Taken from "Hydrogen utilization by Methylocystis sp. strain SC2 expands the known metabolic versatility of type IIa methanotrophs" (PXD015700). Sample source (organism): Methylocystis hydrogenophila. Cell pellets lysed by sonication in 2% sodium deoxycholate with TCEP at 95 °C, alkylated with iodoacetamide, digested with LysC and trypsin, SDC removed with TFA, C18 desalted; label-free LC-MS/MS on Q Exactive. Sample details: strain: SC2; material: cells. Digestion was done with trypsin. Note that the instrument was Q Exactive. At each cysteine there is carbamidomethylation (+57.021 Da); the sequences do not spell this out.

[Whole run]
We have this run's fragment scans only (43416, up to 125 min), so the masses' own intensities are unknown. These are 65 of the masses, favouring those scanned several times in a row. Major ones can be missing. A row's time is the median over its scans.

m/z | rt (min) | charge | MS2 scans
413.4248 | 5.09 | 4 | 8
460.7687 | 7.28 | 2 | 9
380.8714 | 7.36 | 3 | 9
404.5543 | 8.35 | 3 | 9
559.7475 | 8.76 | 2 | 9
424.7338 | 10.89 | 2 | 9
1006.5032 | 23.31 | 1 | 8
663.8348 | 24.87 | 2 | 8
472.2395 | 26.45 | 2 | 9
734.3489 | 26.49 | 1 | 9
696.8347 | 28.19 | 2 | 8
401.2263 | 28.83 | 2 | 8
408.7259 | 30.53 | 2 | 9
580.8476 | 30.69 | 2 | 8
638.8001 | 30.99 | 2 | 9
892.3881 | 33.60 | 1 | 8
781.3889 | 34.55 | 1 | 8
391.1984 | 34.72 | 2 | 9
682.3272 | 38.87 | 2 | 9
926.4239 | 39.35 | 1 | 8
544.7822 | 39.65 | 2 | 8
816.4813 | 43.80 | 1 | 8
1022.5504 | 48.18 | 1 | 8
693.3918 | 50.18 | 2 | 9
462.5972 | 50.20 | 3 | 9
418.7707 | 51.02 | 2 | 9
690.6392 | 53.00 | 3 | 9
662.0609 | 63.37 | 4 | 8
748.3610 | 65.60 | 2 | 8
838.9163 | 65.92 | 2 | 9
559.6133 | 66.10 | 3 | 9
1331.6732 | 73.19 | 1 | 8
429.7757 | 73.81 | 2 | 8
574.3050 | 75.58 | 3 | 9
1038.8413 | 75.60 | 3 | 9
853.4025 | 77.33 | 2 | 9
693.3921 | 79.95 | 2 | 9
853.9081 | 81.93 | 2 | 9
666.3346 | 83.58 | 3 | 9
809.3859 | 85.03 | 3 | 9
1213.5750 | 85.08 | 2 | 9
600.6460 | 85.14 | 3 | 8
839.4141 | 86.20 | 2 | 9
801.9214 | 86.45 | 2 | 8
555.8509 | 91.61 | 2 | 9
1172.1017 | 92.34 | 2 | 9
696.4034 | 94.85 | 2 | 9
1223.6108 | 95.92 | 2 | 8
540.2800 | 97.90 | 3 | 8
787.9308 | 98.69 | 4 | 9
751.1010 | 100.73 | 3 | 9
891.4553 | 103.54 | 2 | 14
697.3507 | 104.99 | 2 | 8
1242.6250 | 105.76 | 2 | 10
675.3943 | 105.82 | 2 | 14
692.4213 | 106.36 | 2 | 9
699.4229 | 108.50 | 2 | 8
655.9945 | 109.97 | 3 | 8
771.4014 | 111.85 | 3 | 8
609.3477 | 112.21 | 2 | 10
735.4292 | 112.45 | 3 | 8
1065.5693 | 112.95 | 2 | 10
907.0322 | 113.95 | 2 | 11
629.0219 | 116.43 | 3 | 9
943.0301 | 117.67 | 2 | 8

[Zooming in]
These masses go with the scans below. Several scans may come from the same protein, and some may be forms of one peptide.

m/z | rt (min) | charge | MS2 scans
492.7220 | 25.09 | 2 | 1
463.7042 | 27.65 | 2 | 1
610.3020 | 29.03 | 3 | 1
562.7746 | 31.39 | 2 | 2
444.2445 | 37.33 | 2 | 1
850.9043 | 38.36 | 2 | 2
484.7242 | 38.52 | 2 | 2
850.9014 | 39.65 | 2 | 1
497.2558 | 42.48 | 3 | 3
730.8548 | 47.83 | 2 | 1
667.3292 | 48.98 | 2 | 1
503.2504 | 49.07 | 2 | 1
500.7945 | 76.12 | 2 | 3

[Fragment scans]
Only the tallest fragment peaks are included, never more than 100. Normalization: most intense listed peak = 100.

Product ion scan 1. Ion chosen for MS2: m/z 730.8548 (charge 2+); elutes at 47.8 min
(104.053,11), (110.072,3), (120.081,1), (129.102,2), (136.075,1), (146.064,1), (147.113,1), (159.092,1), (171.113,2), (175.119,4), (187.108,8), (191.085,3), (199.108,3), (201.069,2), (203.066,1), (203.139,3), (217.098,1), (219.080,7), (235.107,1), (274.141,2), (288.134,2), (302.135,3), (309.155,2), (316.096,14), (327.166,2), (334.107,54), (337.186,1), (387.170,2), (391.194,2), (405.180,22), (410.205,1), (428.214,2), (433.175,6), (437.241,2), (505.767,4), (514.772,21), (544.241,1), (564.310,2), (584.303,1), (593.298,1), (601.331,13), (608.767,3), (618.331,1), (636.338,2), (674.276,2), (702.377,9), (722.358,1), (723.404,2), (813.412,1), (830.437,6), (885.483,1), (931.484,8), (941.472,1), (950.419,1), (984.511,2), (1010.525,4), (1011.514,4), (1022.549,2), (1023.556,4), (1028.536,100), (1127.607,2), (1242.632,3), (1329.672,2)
Peak assignments: 104.053 = immonium M, 171.113 = int. PT-CO, 175.119 = y1, 191.085 = a2, 199.108 = int. PT, 201.069 = b2-H2O, 203.066 = int. SD, 219.080 = b2, 302.135 = int. SDV, 309.155 = int. PTQ-H2O, 316.096 = b3-H2O, 327.166 = int. PTQ, 334.107 = b3, 391.194 = y3, 405.180 = a4, 428.214 = int. PTQT, 433.175 = b4, 505.767 = y9-H2O 2+, 514.772 = y9 2+, 564.310 = y10 2+, 584.303 = y5-NH3, 601.331 = y5, 702.377 = y6, 813.412 = y7-NH3, 830.437 = y7, 931.484 = y8, 1010.525 = y9-H2O, 1011.514 = y9-NH3, 1028.536 = y9, 1127.607 = y10, 1242.632 = y11, 1329.672 = y12
Putative peptide: MSDVPTQTPLSER - secure, 99%

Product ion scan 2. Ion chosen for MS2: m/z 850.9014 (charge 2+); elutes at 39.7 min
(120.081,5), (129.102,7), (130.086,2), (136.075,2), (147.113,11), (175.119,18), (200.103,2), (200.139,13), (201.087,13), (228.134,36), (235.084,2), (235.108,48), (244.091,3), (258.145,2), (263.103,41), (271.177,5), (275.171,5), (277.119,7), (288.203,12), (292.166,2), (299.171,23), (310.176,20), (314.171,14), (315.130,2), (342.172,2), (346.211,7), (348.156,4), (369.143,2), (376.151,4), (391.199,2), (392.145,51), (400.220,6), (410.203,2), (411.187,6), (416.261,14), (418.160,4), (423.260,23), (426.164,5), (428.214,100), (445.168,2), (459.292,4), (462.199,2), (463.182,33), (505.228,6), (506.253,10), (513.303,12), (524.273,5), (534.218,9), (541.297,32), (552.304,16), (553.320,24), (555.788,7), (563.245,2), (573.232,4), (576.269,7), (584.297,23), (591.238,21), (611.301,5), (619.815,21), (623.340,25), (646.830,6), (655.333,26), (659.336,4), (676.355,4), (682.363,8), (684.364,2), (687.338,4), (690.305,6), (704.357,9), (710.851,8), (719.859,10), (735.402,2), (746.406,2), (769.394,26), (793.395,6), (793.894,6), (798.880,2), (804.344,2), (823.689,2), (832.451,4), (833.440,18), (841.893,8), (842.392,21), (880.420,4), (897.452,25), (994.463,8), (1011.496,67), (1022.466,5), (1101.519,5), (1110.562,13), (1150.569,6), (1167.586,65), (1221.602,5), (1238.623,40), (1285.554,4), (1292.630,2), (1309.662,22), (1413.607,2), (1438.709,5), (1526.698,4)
Peak assignments: 120.081 = immonium F, 175.119 = y1, 200.103 = int. AAG, 201.087 = int. EA, 228.134 = int. AGV, 235.108 = a2, 263.103 = b2, 271.177 = y2-NH3, 277.119 = int. FE, 288.203 = y2, 299.171 = int. AAGV, 348.156 = int. FEA, 392.145 = b3, 416.261 = y3, 445.168 = b4-H2O, 463.182 = b4, 506.253 = y8 2+, 534.218 = b5, 553.320 = y4, 555.788 = y9 2+, 563.245 = a6, 573.232 = b6-H2O, 584.297 = y10 2+, 591.238 = b6, 611.301 = y11-NH3 2+, 619.815 = y11 2+, 655.333 = y12 2+, 682.363 = y5, 690.305 = b7, 710.851 = y13-H2O 2+, 719.859 = y13 2+, 769.394 = y6, 793.395 = y14 2+, 793.894 = y14 2+ isotope, 841.893 = precursor-H2O 2+, 842.392 = precursor-NH3 2+, 880.420 = y7-NH3, 897.452 = y7, 994.463 = y8-NH3, 1011.496 = y8, 1110.562 = y9, 1150.569 = y10-NH3, 1167.586 = y10, 1221.602 = y11-NH3, 1238.623 = y11, 1285.554 = b12, 1292.630 = y12-NH3, 1309.662 = y12, 1413.607 = b13, 1438.709 = y13, 1526.698 = b14
Putative peptide: DFEAAGVNQSEHQIR - secure, 99%

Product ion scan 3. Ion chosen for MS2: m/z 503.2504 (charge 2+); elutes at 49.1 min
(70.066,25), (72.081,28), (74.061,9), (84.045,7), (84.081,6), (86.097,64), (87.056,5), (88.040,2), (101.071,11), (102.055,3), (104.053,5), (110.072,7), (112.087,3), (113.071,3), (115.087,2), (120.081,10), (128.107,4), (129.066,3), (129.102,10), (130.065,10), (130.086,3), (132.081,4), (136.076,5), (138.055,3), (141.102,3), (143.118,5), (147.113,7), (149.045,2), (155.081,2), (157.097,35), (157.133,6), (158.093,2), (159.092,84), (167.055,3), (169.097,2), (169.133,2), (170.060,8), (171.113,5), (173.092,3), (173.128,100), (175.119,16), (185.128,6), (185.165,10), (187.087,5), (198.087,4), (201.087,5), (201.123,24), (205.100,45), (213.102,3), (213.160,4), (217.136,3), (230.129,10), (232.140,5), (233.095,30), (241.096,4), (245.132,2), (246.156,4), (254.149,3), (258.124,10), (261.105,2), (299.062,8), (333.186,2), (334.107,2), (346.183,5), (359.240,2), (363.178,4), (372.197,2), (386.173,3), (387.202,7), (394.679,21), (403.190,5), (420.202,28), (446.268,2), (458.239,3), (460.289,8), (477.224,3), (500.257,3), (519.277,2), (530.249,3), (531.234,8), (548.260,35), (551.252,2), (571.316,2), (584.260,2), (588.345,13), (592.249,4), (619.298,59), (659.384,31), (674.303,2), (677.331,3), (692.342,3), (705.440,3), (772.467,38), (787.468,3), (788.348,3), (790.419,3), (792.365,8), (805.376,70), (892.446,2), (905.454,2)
Peak assignments: 84.045 = immonium Q-NH3, 86.097 = immonium L/I, 101.071 = immonium Q, 104.053 = immonium M, 112.087 = immonium R-NH3, 158.093 = y1-NH3, 159.092 = immonium W, 173.128 = a2, 175.119 = y1, 201.123 = b2, 230.129 = int. WA-CO, 232.140 = y2, 258.124 = int. WA, 363.178 = y3, 387.202 = b3, 394.679 = y7-NH3 2+, 403.190 = y7 2+, 420.202 = y4, 458.239 = b4, 531.234 = y5-NH3, 548.260 = y5, 619.298 = y6, 788.348 = y7-NH3, 805.376 = y7
Putative peptide: SLWAQGMGR - secure, 99%
Looks chimeric with: TMLAQTLAR [z=2] - 233.095 = b2, 246.156 = y2, 359.240 = y3, 460.289 = y4, 588.345 = y5, 659.384 = y6, 772.467 = y7

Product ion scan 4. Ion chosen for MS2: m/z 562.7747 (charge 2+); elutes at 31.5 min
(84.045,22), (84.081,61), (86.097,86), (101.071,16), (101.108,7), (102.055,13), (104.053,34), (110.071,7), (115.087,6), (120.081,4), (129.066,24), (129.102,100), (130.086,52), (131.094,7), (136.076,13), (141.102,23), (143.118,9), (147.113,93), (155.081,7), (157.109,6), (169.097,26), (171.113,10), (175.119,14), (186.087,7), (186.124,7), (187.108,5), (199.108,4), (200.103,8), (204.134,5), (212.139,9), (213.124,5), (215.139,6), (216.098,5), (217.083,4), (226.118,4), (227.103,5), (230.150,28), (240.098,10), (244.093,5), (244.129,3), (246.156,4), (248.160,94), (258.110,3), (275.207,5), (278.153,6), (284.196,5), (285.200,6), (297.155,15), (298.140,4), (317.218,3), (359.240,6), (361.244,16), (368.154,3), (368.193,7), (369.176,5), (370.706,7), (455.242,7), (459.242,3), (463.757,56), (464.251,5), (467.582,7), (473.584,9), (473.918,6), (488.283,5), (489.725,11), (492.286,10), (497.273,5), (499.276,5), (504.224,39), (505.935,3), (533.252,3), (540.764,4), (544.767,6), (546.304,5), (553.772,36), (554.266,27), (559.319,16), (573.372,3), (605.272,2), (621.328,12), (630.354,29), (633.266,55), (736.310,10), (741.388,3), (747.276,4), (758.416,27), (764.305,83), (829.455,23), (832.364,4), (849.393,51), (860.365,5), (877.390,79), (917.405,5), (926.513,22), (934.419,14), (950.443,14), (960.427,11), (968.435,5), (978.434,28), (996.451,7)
Peak assignments: 84.045 = immonium E-H2O, 84.081 = immonium K-NH3, 86.097 = immonium L/I, 101.108 = immonium K, 102.055 = immonium E, 104.053 = immonium M, 129.102 = y1-H2O, 130.086 = y1-NH3, 147.113 = y1, 215.139 = int. LT, 230.150 = y2-H2O, 248.160 = y2, 361.244 = y3, 489.725 = b8 2+, 492.286 = y4, 504.224 = b4, 553.772 = precursor-H2O 2+, 554.266 = precursor-NH3 2+, 605.272 = a5, 621.328 = y5, 633.266 = b5, 736.310 = a6, 747.276 = b6-NH3, 764.305 = b6, 849.393 = a7, 860.365 = b7-NH3, 877.390 = b7, 950.443 = a8, 960.427 = b8-H2O, 968.435 = y8, 978.434 = b8
Putative peptide: RTMDEMLTK - secure, 99%

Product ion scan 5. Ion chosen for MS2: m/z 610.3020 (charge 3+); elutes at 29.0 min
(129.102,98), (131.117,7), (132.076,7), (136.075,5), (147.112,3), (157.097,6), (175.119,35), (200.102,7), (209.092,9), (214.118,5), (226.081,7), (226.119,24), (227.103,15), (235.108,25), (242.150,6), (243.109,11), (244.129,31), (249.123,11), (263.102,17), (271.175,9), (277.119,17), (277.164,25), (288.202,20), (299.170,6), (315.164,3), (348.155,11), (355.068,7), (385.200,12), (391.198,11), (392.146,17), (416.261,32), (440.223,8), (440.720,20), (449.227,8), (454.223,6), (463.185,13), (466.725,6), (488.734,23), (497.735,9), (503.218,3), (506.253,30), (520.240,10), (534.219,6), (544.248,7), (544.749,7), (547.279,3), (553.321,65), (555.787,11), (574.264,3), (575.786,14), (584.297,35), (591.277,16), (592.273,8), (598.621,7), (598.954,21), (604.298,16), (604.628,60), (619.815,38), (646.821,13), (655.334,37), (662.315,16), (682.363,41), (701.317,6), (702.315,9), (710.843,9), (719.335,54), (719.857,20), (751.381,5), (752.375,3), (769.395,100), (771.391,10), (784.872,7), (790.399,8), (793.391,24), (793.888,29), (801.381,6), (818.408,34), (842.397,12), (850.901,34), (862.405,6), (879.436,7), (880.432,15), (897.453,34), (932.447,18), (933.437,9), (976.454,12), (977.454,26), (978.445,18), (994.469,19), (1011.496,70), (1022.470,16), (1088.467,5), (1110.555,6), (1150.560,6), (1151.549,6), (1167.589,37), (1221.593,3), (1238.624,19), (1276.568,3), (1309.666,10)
Compared with scan 2, this peptide measures about 128.10 Da heavier. The peaks in common include that scan's y10, y10 2+, y11, y11 2+, y12, y12 2+, y13 2+ and y14 2+. Moved by the same mass: scan 2's b2 to 391.198 (b3 here), b3 to 520.240 (b4 here), b4 to 591.277 (b5 here), b5 to 662.315 (b6 here), b6 to 719.335 (b7 here).
Peak assignments: 129.102 = int. GV-CO, 157.097 = int. GV, 175.119 = y1, 200.102 = int. AAG, 214.118 = int. VN, 226.119 = b2-H2O, 227.103 = b2-NH3, 235.108 = int. DF-CO, 242.150 = int. QI, 243.109 = int. NQ, 244.129 = b2, 249.123 = int. FE-CO, 263.102 = int. DF, 271.175 = y2-NH3, 277.119 = int. FE, 277.164 = y4 2+, 288.202 = y2, 299.170 = int. AAGV, 348.155 = int. FEA, 385.200 = y6 2+, 391.198 = b3, 392.146 = int. DFE, 416.261 = y3, 440.223 = y7-H2O 2+, 440.720 = y7-NH3 2+, 449.227 = y7 2+, 463.185 = int. DFEA, 466.725 = b9 2+, 497.735 = y8-NH3 2+, 503.218 = b4-NH3, 506.253 = y8 2+, 520.240 = b4, 553.321 = y4, 555.787 = y9 2+, 575.786 = y10-NH3 2+, 584.297 = y10 2+, 591.277 = b5, 604.298 = precursor-H2O 3+, 604.628 = precursor-NH3 3+, 619.815 = y11 2+, 646.821 = y12-NH3 2+, 655.334 = y12 2+, 662.315 = b6, 682.363 = y5, 702.315 = b7-NH3, 710.843 = y13-H2O 2+, 719.335 = b7, 719.857 = y13 2+, 751.381 = y6-H2O, 752.375 = y6-NH3, 769.395 = y6, 784.872 = y14-NH3 2+, 793.391 = y14 2+, 793.888 = y14 2+ isotope, 801.381 = b8-NH3, 818.408 = b8, 842.397 = y15-NH3 2+, 850.901 = y15 2+, 879.436 = y7-H2O, 880.432 = y7-NH3, 897.453 = y7, 932.447 = b9, 994.469 = y8-NH3, 1011.496 = y8, 1110.555 = y9, 1150.560 = y10-NH3, 1167.589 = y10, 1221.593 = y11-NH3, 1238.624 = y11, 1309.666 = y12
Putative peptide: KDFEAAGVNQSEHQIR - secure, 99%

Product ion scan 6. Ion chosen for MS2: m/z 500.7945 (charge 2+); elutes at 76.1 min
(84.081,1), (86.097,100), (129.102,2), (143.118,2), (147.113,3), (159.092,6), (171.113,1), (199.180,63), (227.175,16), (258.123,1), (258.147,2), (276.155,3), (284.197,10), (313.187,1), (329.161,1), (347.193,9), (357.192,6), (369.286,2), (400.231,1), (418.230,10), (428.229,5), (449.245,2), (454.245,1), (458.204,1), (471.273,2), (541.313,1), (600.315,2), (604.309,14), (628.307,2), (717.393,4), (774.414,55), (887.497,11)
Peak assignments: 84.081 = immonium K-NH3, 86.097 = immonium L/I, 129.102 = y1-H2O, 143.118 = int. LG-CO, 147.113 = y1, 159.092 = immonium W, 171.113 = int. LG, 199.180 = a2, 227.175 = b2, 258.123 = int. WA, 258.147 = y2-H2O, 276.155 = y2, 284.197 = b3, 329.161 = int. WAA, 347.193 = y3, 357.192 = int. GLW, 418.230 = y4, 428.229 = int. GLWA, 458.204 = int. WAAE, 604.309 = y5, 717.393 = y6, 774.414 = y7, 887.497 = y8
Putative peptide: LLGLWAAEK - secure, 99%

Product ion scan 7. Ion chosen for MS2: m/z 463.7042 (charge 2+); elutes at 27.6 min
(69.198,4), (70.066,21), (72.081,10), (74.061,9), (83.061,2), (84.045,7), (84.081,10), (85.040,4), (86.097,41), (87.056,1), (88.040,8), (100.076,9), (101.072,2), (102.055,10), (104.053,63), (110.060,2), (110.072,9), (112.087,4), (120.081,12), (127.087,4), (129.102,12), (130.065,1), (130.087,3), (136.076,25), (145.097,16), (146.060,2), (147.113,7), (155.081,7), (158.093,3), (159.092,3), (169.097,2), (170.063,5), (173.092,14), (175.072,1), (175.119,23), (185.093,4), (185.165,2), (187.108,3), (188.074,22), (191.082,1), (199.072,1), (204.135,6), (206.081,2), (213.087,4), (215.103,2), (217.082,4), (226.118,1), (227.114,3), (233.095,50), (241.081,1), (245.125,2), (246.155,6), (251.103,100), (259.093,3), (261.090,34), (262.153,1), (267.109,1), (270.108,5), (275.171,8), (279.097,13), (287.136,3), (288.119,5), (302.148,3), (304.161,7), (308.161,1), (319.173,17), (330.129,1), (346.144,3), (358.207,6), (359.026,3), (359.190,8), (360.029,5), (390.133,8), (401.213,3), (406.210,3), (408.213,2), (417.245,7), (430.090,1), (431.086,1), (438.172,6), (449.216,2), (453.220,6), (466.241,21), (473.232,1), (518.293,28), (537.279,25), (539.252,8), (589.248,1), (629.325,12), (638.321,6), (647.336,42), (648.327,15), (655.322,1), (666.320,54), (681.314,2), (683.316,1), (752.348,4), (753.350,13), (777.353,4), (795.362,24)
Peak assignments: none made
Putative peptide: unidentified

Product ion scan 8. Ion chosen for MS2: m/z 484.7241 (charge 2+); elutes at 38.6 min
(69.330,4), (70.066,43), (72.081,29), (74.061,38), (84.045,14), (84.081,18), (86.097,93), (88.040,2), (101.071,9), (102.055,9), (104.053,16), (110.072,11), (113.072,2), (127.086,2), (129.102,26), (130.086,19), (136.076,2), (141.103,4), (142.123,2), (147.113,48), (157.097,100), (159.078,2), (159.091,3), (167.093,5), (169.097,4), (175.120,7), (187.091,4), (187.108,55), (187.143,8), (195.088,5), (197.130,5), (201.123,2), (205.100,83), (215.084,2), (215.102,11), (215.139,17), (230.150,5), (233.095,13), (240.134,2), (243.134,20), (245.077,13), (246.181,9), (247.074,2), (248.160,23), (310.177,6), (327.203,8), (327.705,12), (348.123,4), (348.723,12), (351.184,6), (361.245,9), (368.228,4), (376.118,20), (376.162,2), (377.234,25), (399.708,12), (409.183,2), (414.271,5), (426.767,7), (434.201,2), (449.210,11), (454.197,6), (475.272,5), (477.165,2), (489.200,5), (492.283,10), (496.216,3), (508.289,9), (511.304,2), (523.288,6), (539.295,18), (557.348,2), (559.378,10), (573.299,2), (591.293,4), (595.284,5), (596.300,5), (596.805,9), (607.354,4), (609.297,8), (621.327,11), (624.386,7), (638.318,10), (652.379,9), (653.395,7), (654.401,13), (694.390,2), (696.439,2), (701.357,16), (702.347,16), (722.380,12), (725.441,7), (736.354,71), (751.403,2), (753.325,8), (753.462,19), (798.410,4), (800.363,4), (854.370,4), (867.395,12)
Against scan 4, the neutral mass is about 156.10 Da lighter. The peaks in common include that scan's y1, y2, y3, y4 and y5. Moved by the same mass: that scan's b4 to 348.123 (b3 here), b5 to 477.165 (b4 here).
Peak assignments: 74.061 = a1, 84.045 = immonium E-H2O, 84.081 = immonium K-NH3, 86.097 = immonium L/I, 88.040 = immonium D, 102.055 = immonium E, 104.053 = immonium M, 129.102 = y1-H2O, 130.086 = y1-NH3, 147.113 = y1, 205.100 = a2, 215.084 = b2-H2O, 230.150 = y2-H2O, 233.095 = b2, 248.160 = y2, 348.123 = b3, 361.245 = y3, 376.118 = int. MDE, 434.201 = y7 2+, 477.165 = b4, 489.200 = int. DEML, 492.283 = y4, 621.327 = y5, 736.354 = y6, 867.395 = y7
Putative peptide: TMDEMLTK - secure, 99%

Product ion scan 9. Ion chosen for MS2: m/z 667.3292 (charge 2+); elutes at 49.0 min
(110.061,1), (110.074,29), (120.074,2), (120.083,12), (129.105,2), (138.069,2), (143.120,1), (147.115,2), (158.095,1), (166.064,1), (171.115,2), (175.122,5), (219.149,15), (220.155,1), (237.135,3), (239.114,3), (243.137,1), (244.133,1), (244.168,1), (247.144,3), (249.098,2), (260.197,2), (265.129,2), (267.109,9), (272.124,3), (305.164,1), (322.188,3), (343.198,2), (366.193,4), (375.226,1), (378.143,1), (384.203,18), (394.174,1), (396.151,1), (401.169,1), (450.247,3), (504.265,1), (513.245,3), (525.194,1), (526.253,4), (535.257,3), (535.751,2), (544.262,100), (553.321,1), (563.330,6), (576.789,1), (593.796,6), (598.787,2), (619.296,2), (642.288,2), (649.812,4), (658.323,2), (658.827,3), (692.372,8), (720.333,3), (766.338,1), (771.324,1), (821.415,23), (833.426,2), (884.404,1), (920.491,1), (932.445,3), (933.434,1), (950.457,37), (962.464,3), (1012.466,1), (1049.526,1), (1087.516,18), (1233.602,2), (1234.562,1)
Peak assignments: 110.074 = immonium H, 120.083 = immonium F, 158.095 = y1-NH3, 219.149 = a2, 237.135 = int. VH, 239.114 = int. HE-CO, 247.144 = b2, 249.098 = int. HE-H2O, 267.109 = int. HE, 305.164 = y2-NH3, 322.188 = y2, 366.193 = b3-H2O, 378.143 = int. HEE-H2O, 384.203 = b3, 396.151 = int. HEE, 450.247 = y3, 513.245 = b4, 525.194 = int. HEEE, 535.257 = y8-H2O 2+, 535.751 = y8-NH3 2+, 544.262 = y8 2+, 563.330 = y4, 593.796 = y9 2+, 642.288 = b5, 658.323 = precursor-H2O 2+, 658.827 = precursor-H2O 2+ isotope, 692.372 = y5, 771.324 = b6, 821.415 = y6, 932.445 = y7-H2O, 933.434 = y7-NH3, 950.457 = y7, 1012.466 = b8, 1087.516 = y8
Putative peptide: FVHEEELQFR - secure, 99%

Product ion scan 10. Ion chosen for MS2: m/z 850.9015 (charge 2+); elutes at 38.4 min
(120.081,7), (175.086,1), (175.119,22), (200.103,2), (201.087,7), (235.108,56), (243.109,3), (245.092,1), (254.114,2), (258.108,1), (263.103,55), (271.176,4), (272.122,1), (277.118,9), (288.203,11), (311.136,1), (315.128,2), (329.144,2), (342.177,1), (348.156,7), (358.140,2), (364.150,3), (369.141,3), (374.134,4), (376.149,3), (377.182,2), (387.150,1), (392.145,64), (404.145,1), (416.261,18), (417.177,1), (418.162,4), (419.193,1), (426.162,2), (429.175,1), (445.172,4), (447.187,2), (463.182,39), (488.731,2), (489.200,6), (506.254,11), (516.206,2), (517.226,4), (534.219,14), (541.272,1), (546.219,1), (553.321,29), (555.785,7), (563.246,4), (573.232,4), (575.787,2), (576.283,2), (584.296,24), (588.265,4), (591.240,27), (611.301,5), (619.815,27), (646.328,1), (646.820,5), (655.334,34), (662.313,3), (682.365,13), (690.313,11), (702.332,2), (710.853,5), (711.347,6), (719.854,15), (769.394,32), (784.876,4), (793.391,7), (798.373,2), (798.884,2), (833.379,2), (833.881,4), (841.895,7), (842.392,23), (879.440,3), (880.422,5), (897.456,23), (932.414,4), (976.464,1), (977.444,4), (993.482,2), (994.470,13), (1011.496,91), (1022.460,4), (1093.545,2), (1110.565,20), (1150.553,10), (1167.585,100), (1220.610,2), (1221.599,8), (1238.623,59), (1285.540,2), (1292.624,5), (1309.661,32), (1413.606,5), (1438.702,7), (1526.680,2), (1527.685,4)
The same precursor as scan 2. The peaks in common include scan 2's y10 2+, y11, y11 2+, y12, y12 2+, y13, y13 2+ and y14 2+.
Peak assignments: 120.081 = immonium F, 175.119 = y1, 200.103 = int. AAG, 201.087 = int. EA, 235.108 = a2, 243.109 = int. NQ, 245.092 = b2-H2O, 254.114 = int. EAA-H2O, 263.103 = b2, 271.176 = y2-NH3, 272.122 = int. EAA, 277.118 = int. FE, 288.203 = y2, 329.144 = int. EAAG, 342.177 = int. VNQ, 348.156 = int. FEA, 364.150 = a3, 374.134 = b3-H2O, 392.145 = b3, 416.261 = y3, 419.193 = int. FEAA, 445.172 = b4-H2O, 463.182 = b4, 506.254 = y8 2+, 516.206 = b5-H2O, 534.219 = b5, 553.321 = y4, 555.785 = y9 2+, 563.246 = a6, 573.232 = b6-H2O, 575.787 = y10-NH3 2+, 576.283 = y10-NH3 2+ isotope, 584.296 = y10 2+, 591.240 = b6, 611.301 = y11-NH3 2+, 619.815 = y11 2+, 646.328 = y12-H2O 2+, 646.820 = y12-NH3 2+, 655.334 = y12 2+, 662.313 = a7, 682.365 = y5, 690.313 = b7, 710.853 = y13-H2O 2+, 711.347 = y13-NH3 2+, 719.854 = y13 2+, 769.394 = y6, 784.876 = y14-NH3 2+, 793.391 = y14 2+, 841.895 = precursor-H2O 2+, 842.392 = precursor-NH3 2+, 879.440 = y7-H2O, 880.422 = y7-NH3, 897.456 = y7, 932.414 = b9, 993.482 = y8-H2O, 994.470 = y8-NH3, 1011.496 = y8, 1093.545 = y9-NH3, 1110.565 = y9, 1150.553 = y10-NH3, 1167.585 = y10, 1220.610 = y11-H2O, 1221.599 = y11-NH3, 1238.623 = y11, 1285.540 = b12, 1292.624 = y12-NH3, 1309.661 = y12, 1413.606 = b13, 1438.702 = y13, 1526.680 = b14
Putative peptide: DFEAAGVNQSEHQIR - secure, 99%

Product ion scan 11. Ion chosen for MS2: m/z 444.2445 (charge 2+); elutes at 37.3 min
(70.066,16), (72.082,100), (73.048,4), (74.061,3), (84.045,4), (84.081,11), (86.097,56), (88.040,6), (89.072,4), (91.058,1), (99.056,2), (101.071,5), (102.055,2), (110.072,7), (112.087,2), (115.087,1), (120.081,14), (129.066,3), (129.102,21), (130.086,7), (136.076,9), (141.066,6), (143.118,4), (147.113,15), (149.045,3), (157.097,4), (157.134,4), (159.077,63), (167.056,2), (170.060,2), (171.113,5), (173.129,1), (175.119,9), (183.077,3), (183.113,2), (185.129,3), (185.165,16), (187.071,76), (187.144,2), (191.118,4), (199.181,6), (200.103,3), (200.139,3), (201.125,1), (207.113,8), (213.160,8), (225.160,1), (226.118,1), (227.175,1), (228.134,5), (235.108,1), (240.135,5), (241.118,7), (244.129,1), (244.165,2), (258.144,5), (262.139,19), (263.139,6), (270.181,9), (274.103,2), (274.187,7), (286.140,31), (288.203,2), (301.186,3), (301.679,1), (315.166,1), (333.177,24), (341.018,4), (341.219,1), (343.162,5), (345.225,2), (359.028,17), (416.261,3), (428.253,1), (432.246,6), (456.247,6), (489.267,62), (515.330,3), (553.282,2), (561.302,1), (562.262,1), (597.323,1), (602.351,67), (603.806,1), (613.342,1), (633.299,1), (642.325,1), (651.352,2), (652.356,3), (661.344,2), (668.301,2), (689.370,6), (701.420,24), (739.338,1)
Peak assignments: none made
Putative peptide: unassigned

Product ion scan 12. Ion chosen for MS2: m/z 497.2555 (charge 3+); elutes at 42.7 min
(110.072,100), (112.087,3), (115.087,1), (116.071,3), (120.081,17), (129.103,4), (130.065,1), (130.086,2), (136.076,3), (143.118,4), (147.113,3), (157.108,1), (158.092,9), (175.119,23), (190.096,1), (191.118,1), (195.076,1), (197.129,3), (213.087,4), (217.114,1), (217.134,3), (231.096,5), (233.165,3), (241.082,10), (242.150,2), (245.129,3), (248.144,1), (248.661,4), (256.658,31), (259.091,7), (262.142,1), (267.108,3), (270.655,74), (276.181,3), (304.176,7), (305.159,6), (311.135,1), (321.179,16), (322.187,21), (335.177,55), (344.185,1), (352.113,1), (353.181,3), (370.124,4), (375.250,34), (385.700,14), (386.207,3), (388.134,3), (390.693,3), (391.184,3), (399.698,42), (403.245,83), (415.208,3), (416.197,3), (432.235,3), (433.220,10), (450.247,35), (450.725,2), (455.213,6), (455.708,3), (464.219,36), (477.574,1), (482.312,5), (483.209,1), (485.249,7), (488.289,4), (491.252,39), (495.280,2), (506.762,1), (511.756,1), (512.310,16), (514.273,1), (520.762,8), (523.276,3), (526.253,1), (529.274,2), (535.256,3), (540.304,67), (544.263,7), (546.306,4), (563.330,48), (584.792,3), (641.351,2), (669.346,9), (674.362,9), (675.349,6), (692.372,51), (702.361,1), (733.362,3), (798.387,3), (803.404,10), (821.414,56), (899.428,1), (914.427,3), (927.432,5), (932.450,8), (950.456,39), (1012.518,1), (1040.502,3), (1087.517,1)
Against scan 9, the neutral mass is about 156.10 Da heavier. The peaks in common include scan 9's y2, y3, y4, y5, y6, y7, y8 and y8 2+. Moved by the same mass: scan 9's b2 to 403.245 (b3 here), b3 to 540.304 (b4 here), b4 to 669.346 (b5 here), b5 to 798.387 (b6 here), b6 to 927.432 (b7 here).
Peak assignments: 110.072 = immonium H, 112.087 = immonium R-NH3, 120.081 = immonium F, 157.108 = y1-H2O, 158.092 = y1-NH3, 175.119 = y1, 217.114 = y3-NH3 2+, 231.096 = int. EE-CO, 241.082 = int. EE-H2O, 242.150 = int. LQ, 259.091 = int. EE, 262.142 = b4-NH3 2+, 267.108 = int. HE, 270.655 = b4 2+, 276.181 = a2, 304.176 = b2, 305.159 = y2-NH3, 322.187 = y2, 335.177 = b5 2+, 370.124 = int. EEE-H2O, 375.250 = a3, 388.134 = int. EEE, 390.693 = b6-H2O 2+, 391.184 = b6-NH3 2+, 399.698 = b6 2+, 403.245 = b3, 432.235 = y3-H2O, 433.220 = y3-NH3, 450.247 = y3, 455.213 = b7-H2O 2+, 455.708 = b7-NH3 2+, 464.219 = b7 2+, 491.252 = precursor-H2O 3+, 511.756 = b8-H2O 2+, 512.310 = a4, 520.762 = b8 2+, 523.276 = b4-NH3, 535.256 = y8-H2O 2+, 540.304 = b4, 544.263 = y8 2+, 546.306 = y4-NH3, 563.330 = y4, 584.792 = b9 2+, 641.351 = a5, 669.346 = b5, 674.362 = y5-H2O, 675.349 = y5-NH3, 692.372 = y5, 798.387 = b6, 803.404 = y6-H2O, 821.414 = y6, 927.432 = b7, 932.450 = y7-H2O, 950.456 = y7, 1087.517 = y8
Putative peptide: RFVHEEELQFR - secure, 99%

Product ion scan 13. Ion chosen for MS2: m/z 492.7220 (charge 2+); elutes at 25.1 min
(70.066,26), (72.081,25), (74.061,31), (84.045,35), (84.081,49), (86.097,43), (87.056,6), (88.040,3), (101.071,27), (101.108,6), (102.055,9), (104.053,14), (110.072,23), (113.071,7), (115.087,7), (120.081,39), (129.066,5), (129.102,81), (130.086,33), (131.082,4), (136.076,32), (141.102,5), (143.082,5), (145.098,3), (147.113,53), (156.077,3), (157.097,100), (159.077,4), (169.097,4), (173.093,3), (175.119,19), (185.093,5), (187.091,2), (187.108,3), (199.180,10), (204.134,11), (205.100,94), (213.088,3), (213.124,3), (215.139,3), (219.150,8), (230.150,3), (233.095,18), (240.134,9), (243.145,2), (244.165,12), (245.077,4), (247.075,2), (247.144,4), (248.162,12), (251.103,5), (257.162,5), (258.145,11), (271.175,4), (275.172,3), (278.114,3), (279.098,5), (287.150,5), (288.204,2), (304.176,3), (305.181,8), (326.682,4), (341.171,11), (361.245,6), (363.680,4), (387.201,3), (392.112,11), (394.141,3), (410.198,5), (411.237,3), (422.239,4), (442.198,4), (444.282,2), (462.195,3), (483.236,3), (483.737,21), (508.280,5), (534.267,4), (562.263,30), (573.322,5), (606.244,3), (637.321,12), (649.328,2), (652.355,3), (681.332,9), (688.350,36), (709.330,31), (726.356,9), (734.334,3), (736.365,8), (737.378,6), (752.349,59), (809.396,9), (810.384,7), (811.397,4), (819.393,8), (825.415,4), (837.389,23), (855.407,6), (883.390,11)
Against scan 8, the neutral mass is about 16.00 Da heavier. Recurring here: scan 8's b2, y1, y2 and y3. Shifted by that mass, divided by the ion's charge: scan 8's y4 to 508.280, y5 to 637.321, y6 to 752.349, y7 to 883.390, y7 2+ to 442.198.
Peak assignments: 74.061 = a1, 84.045 = immonium E-H2O, 84.081 = immonium K-NH3, 86.097 = immonium L/I, 88.040 = immonium D, 101.108 = immonium K, 102.055 = immonium E, 104.053 = immonium M, 129.102 = y1-H2O, 130.086 = y1-NH3, 147.113 = y1, 205.100 = a2, 230.150 = y2-H2O, 233.095 = b2, 248.162 = y2, 361.245 = y3, 392.112 = int. DEM[+15.9949], 410.198 = y7-CH4SO 2+, 442.198 = y7 2+, 444.282 = y4-CH4SO, 508.280 = y4, 573.322 = y5-CH4SO, 637.321 = y5, 688.350 = y6-CH4SO, 734.334 = y6-H2O, 752.349 = y6, 819.393 = y7-CH4SO, 883.390 = y7
Putative peptide: TMDEM[+15.9949]LTK - secure, 99%

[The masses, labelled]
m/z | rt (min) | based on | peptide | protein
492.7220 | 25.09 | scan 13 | TMDEM[+15.9949]LTK | DUF1476 domain-containing protein (A0ABX6EHA4)
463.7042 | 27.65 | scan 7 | not assigned | -
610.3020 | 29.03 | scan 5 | KDFEAAGVNQSEHQIR | DUF1476 domain-containing protein (A0ABX6EHA4)
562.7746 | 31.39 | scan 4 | RTMDEMLTK | DUF1476 domain-containing protein (A0ABX6EHA4)
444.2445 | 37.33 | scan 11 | not assigned | -
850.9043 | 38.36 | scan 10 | DFEAAGVNQSEHQIR | DUF1476 domain-containing protein (A0ABX6EHA4)
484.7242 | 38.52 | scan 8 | TMDEMLTK | DUF1476 domain-containing protein (A0ABX6EHA4)
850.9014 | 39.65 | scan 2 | DFEAAGVNQSEHQIR | DUF1476 domain-containing protein (A0ABX6EHA4)
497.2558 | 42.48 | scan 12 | RFVHEEELQFR | DUF1476 domain-containing protein (A0ABX6EHA4)
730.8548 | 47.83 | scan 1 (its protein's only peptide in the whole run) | MSDVPTQTPLSER | DNA-3-methyladenine glycosylase I (A0A3G8M0J1) (rests on one peptide)
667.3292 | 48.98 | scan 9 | FVHEEELQFR | DUF1476 domain-containing protein (A0ABX6EHA4)
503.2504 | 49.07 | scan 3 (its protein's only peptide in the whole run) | SLWAQGMGR | Glutathione S-transferase family protein (A0A3G8M6P9) (rests on one peptide)
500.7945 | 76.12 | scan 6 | LLGLWAAEK | DUF1476 domain-containing protein (A0ABX6EHA4)

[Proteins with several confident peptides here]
- Scans 2, 4, 5, 6, 8, 9, 10, 12 and 13: 7 peptides of DUF1476 domain-containing protein (F7D13_04390, A0ABX6EHA4, Methylocystis rosea). These scans cover residues 14-24, 32-40 and 74-98 of its 107 residues.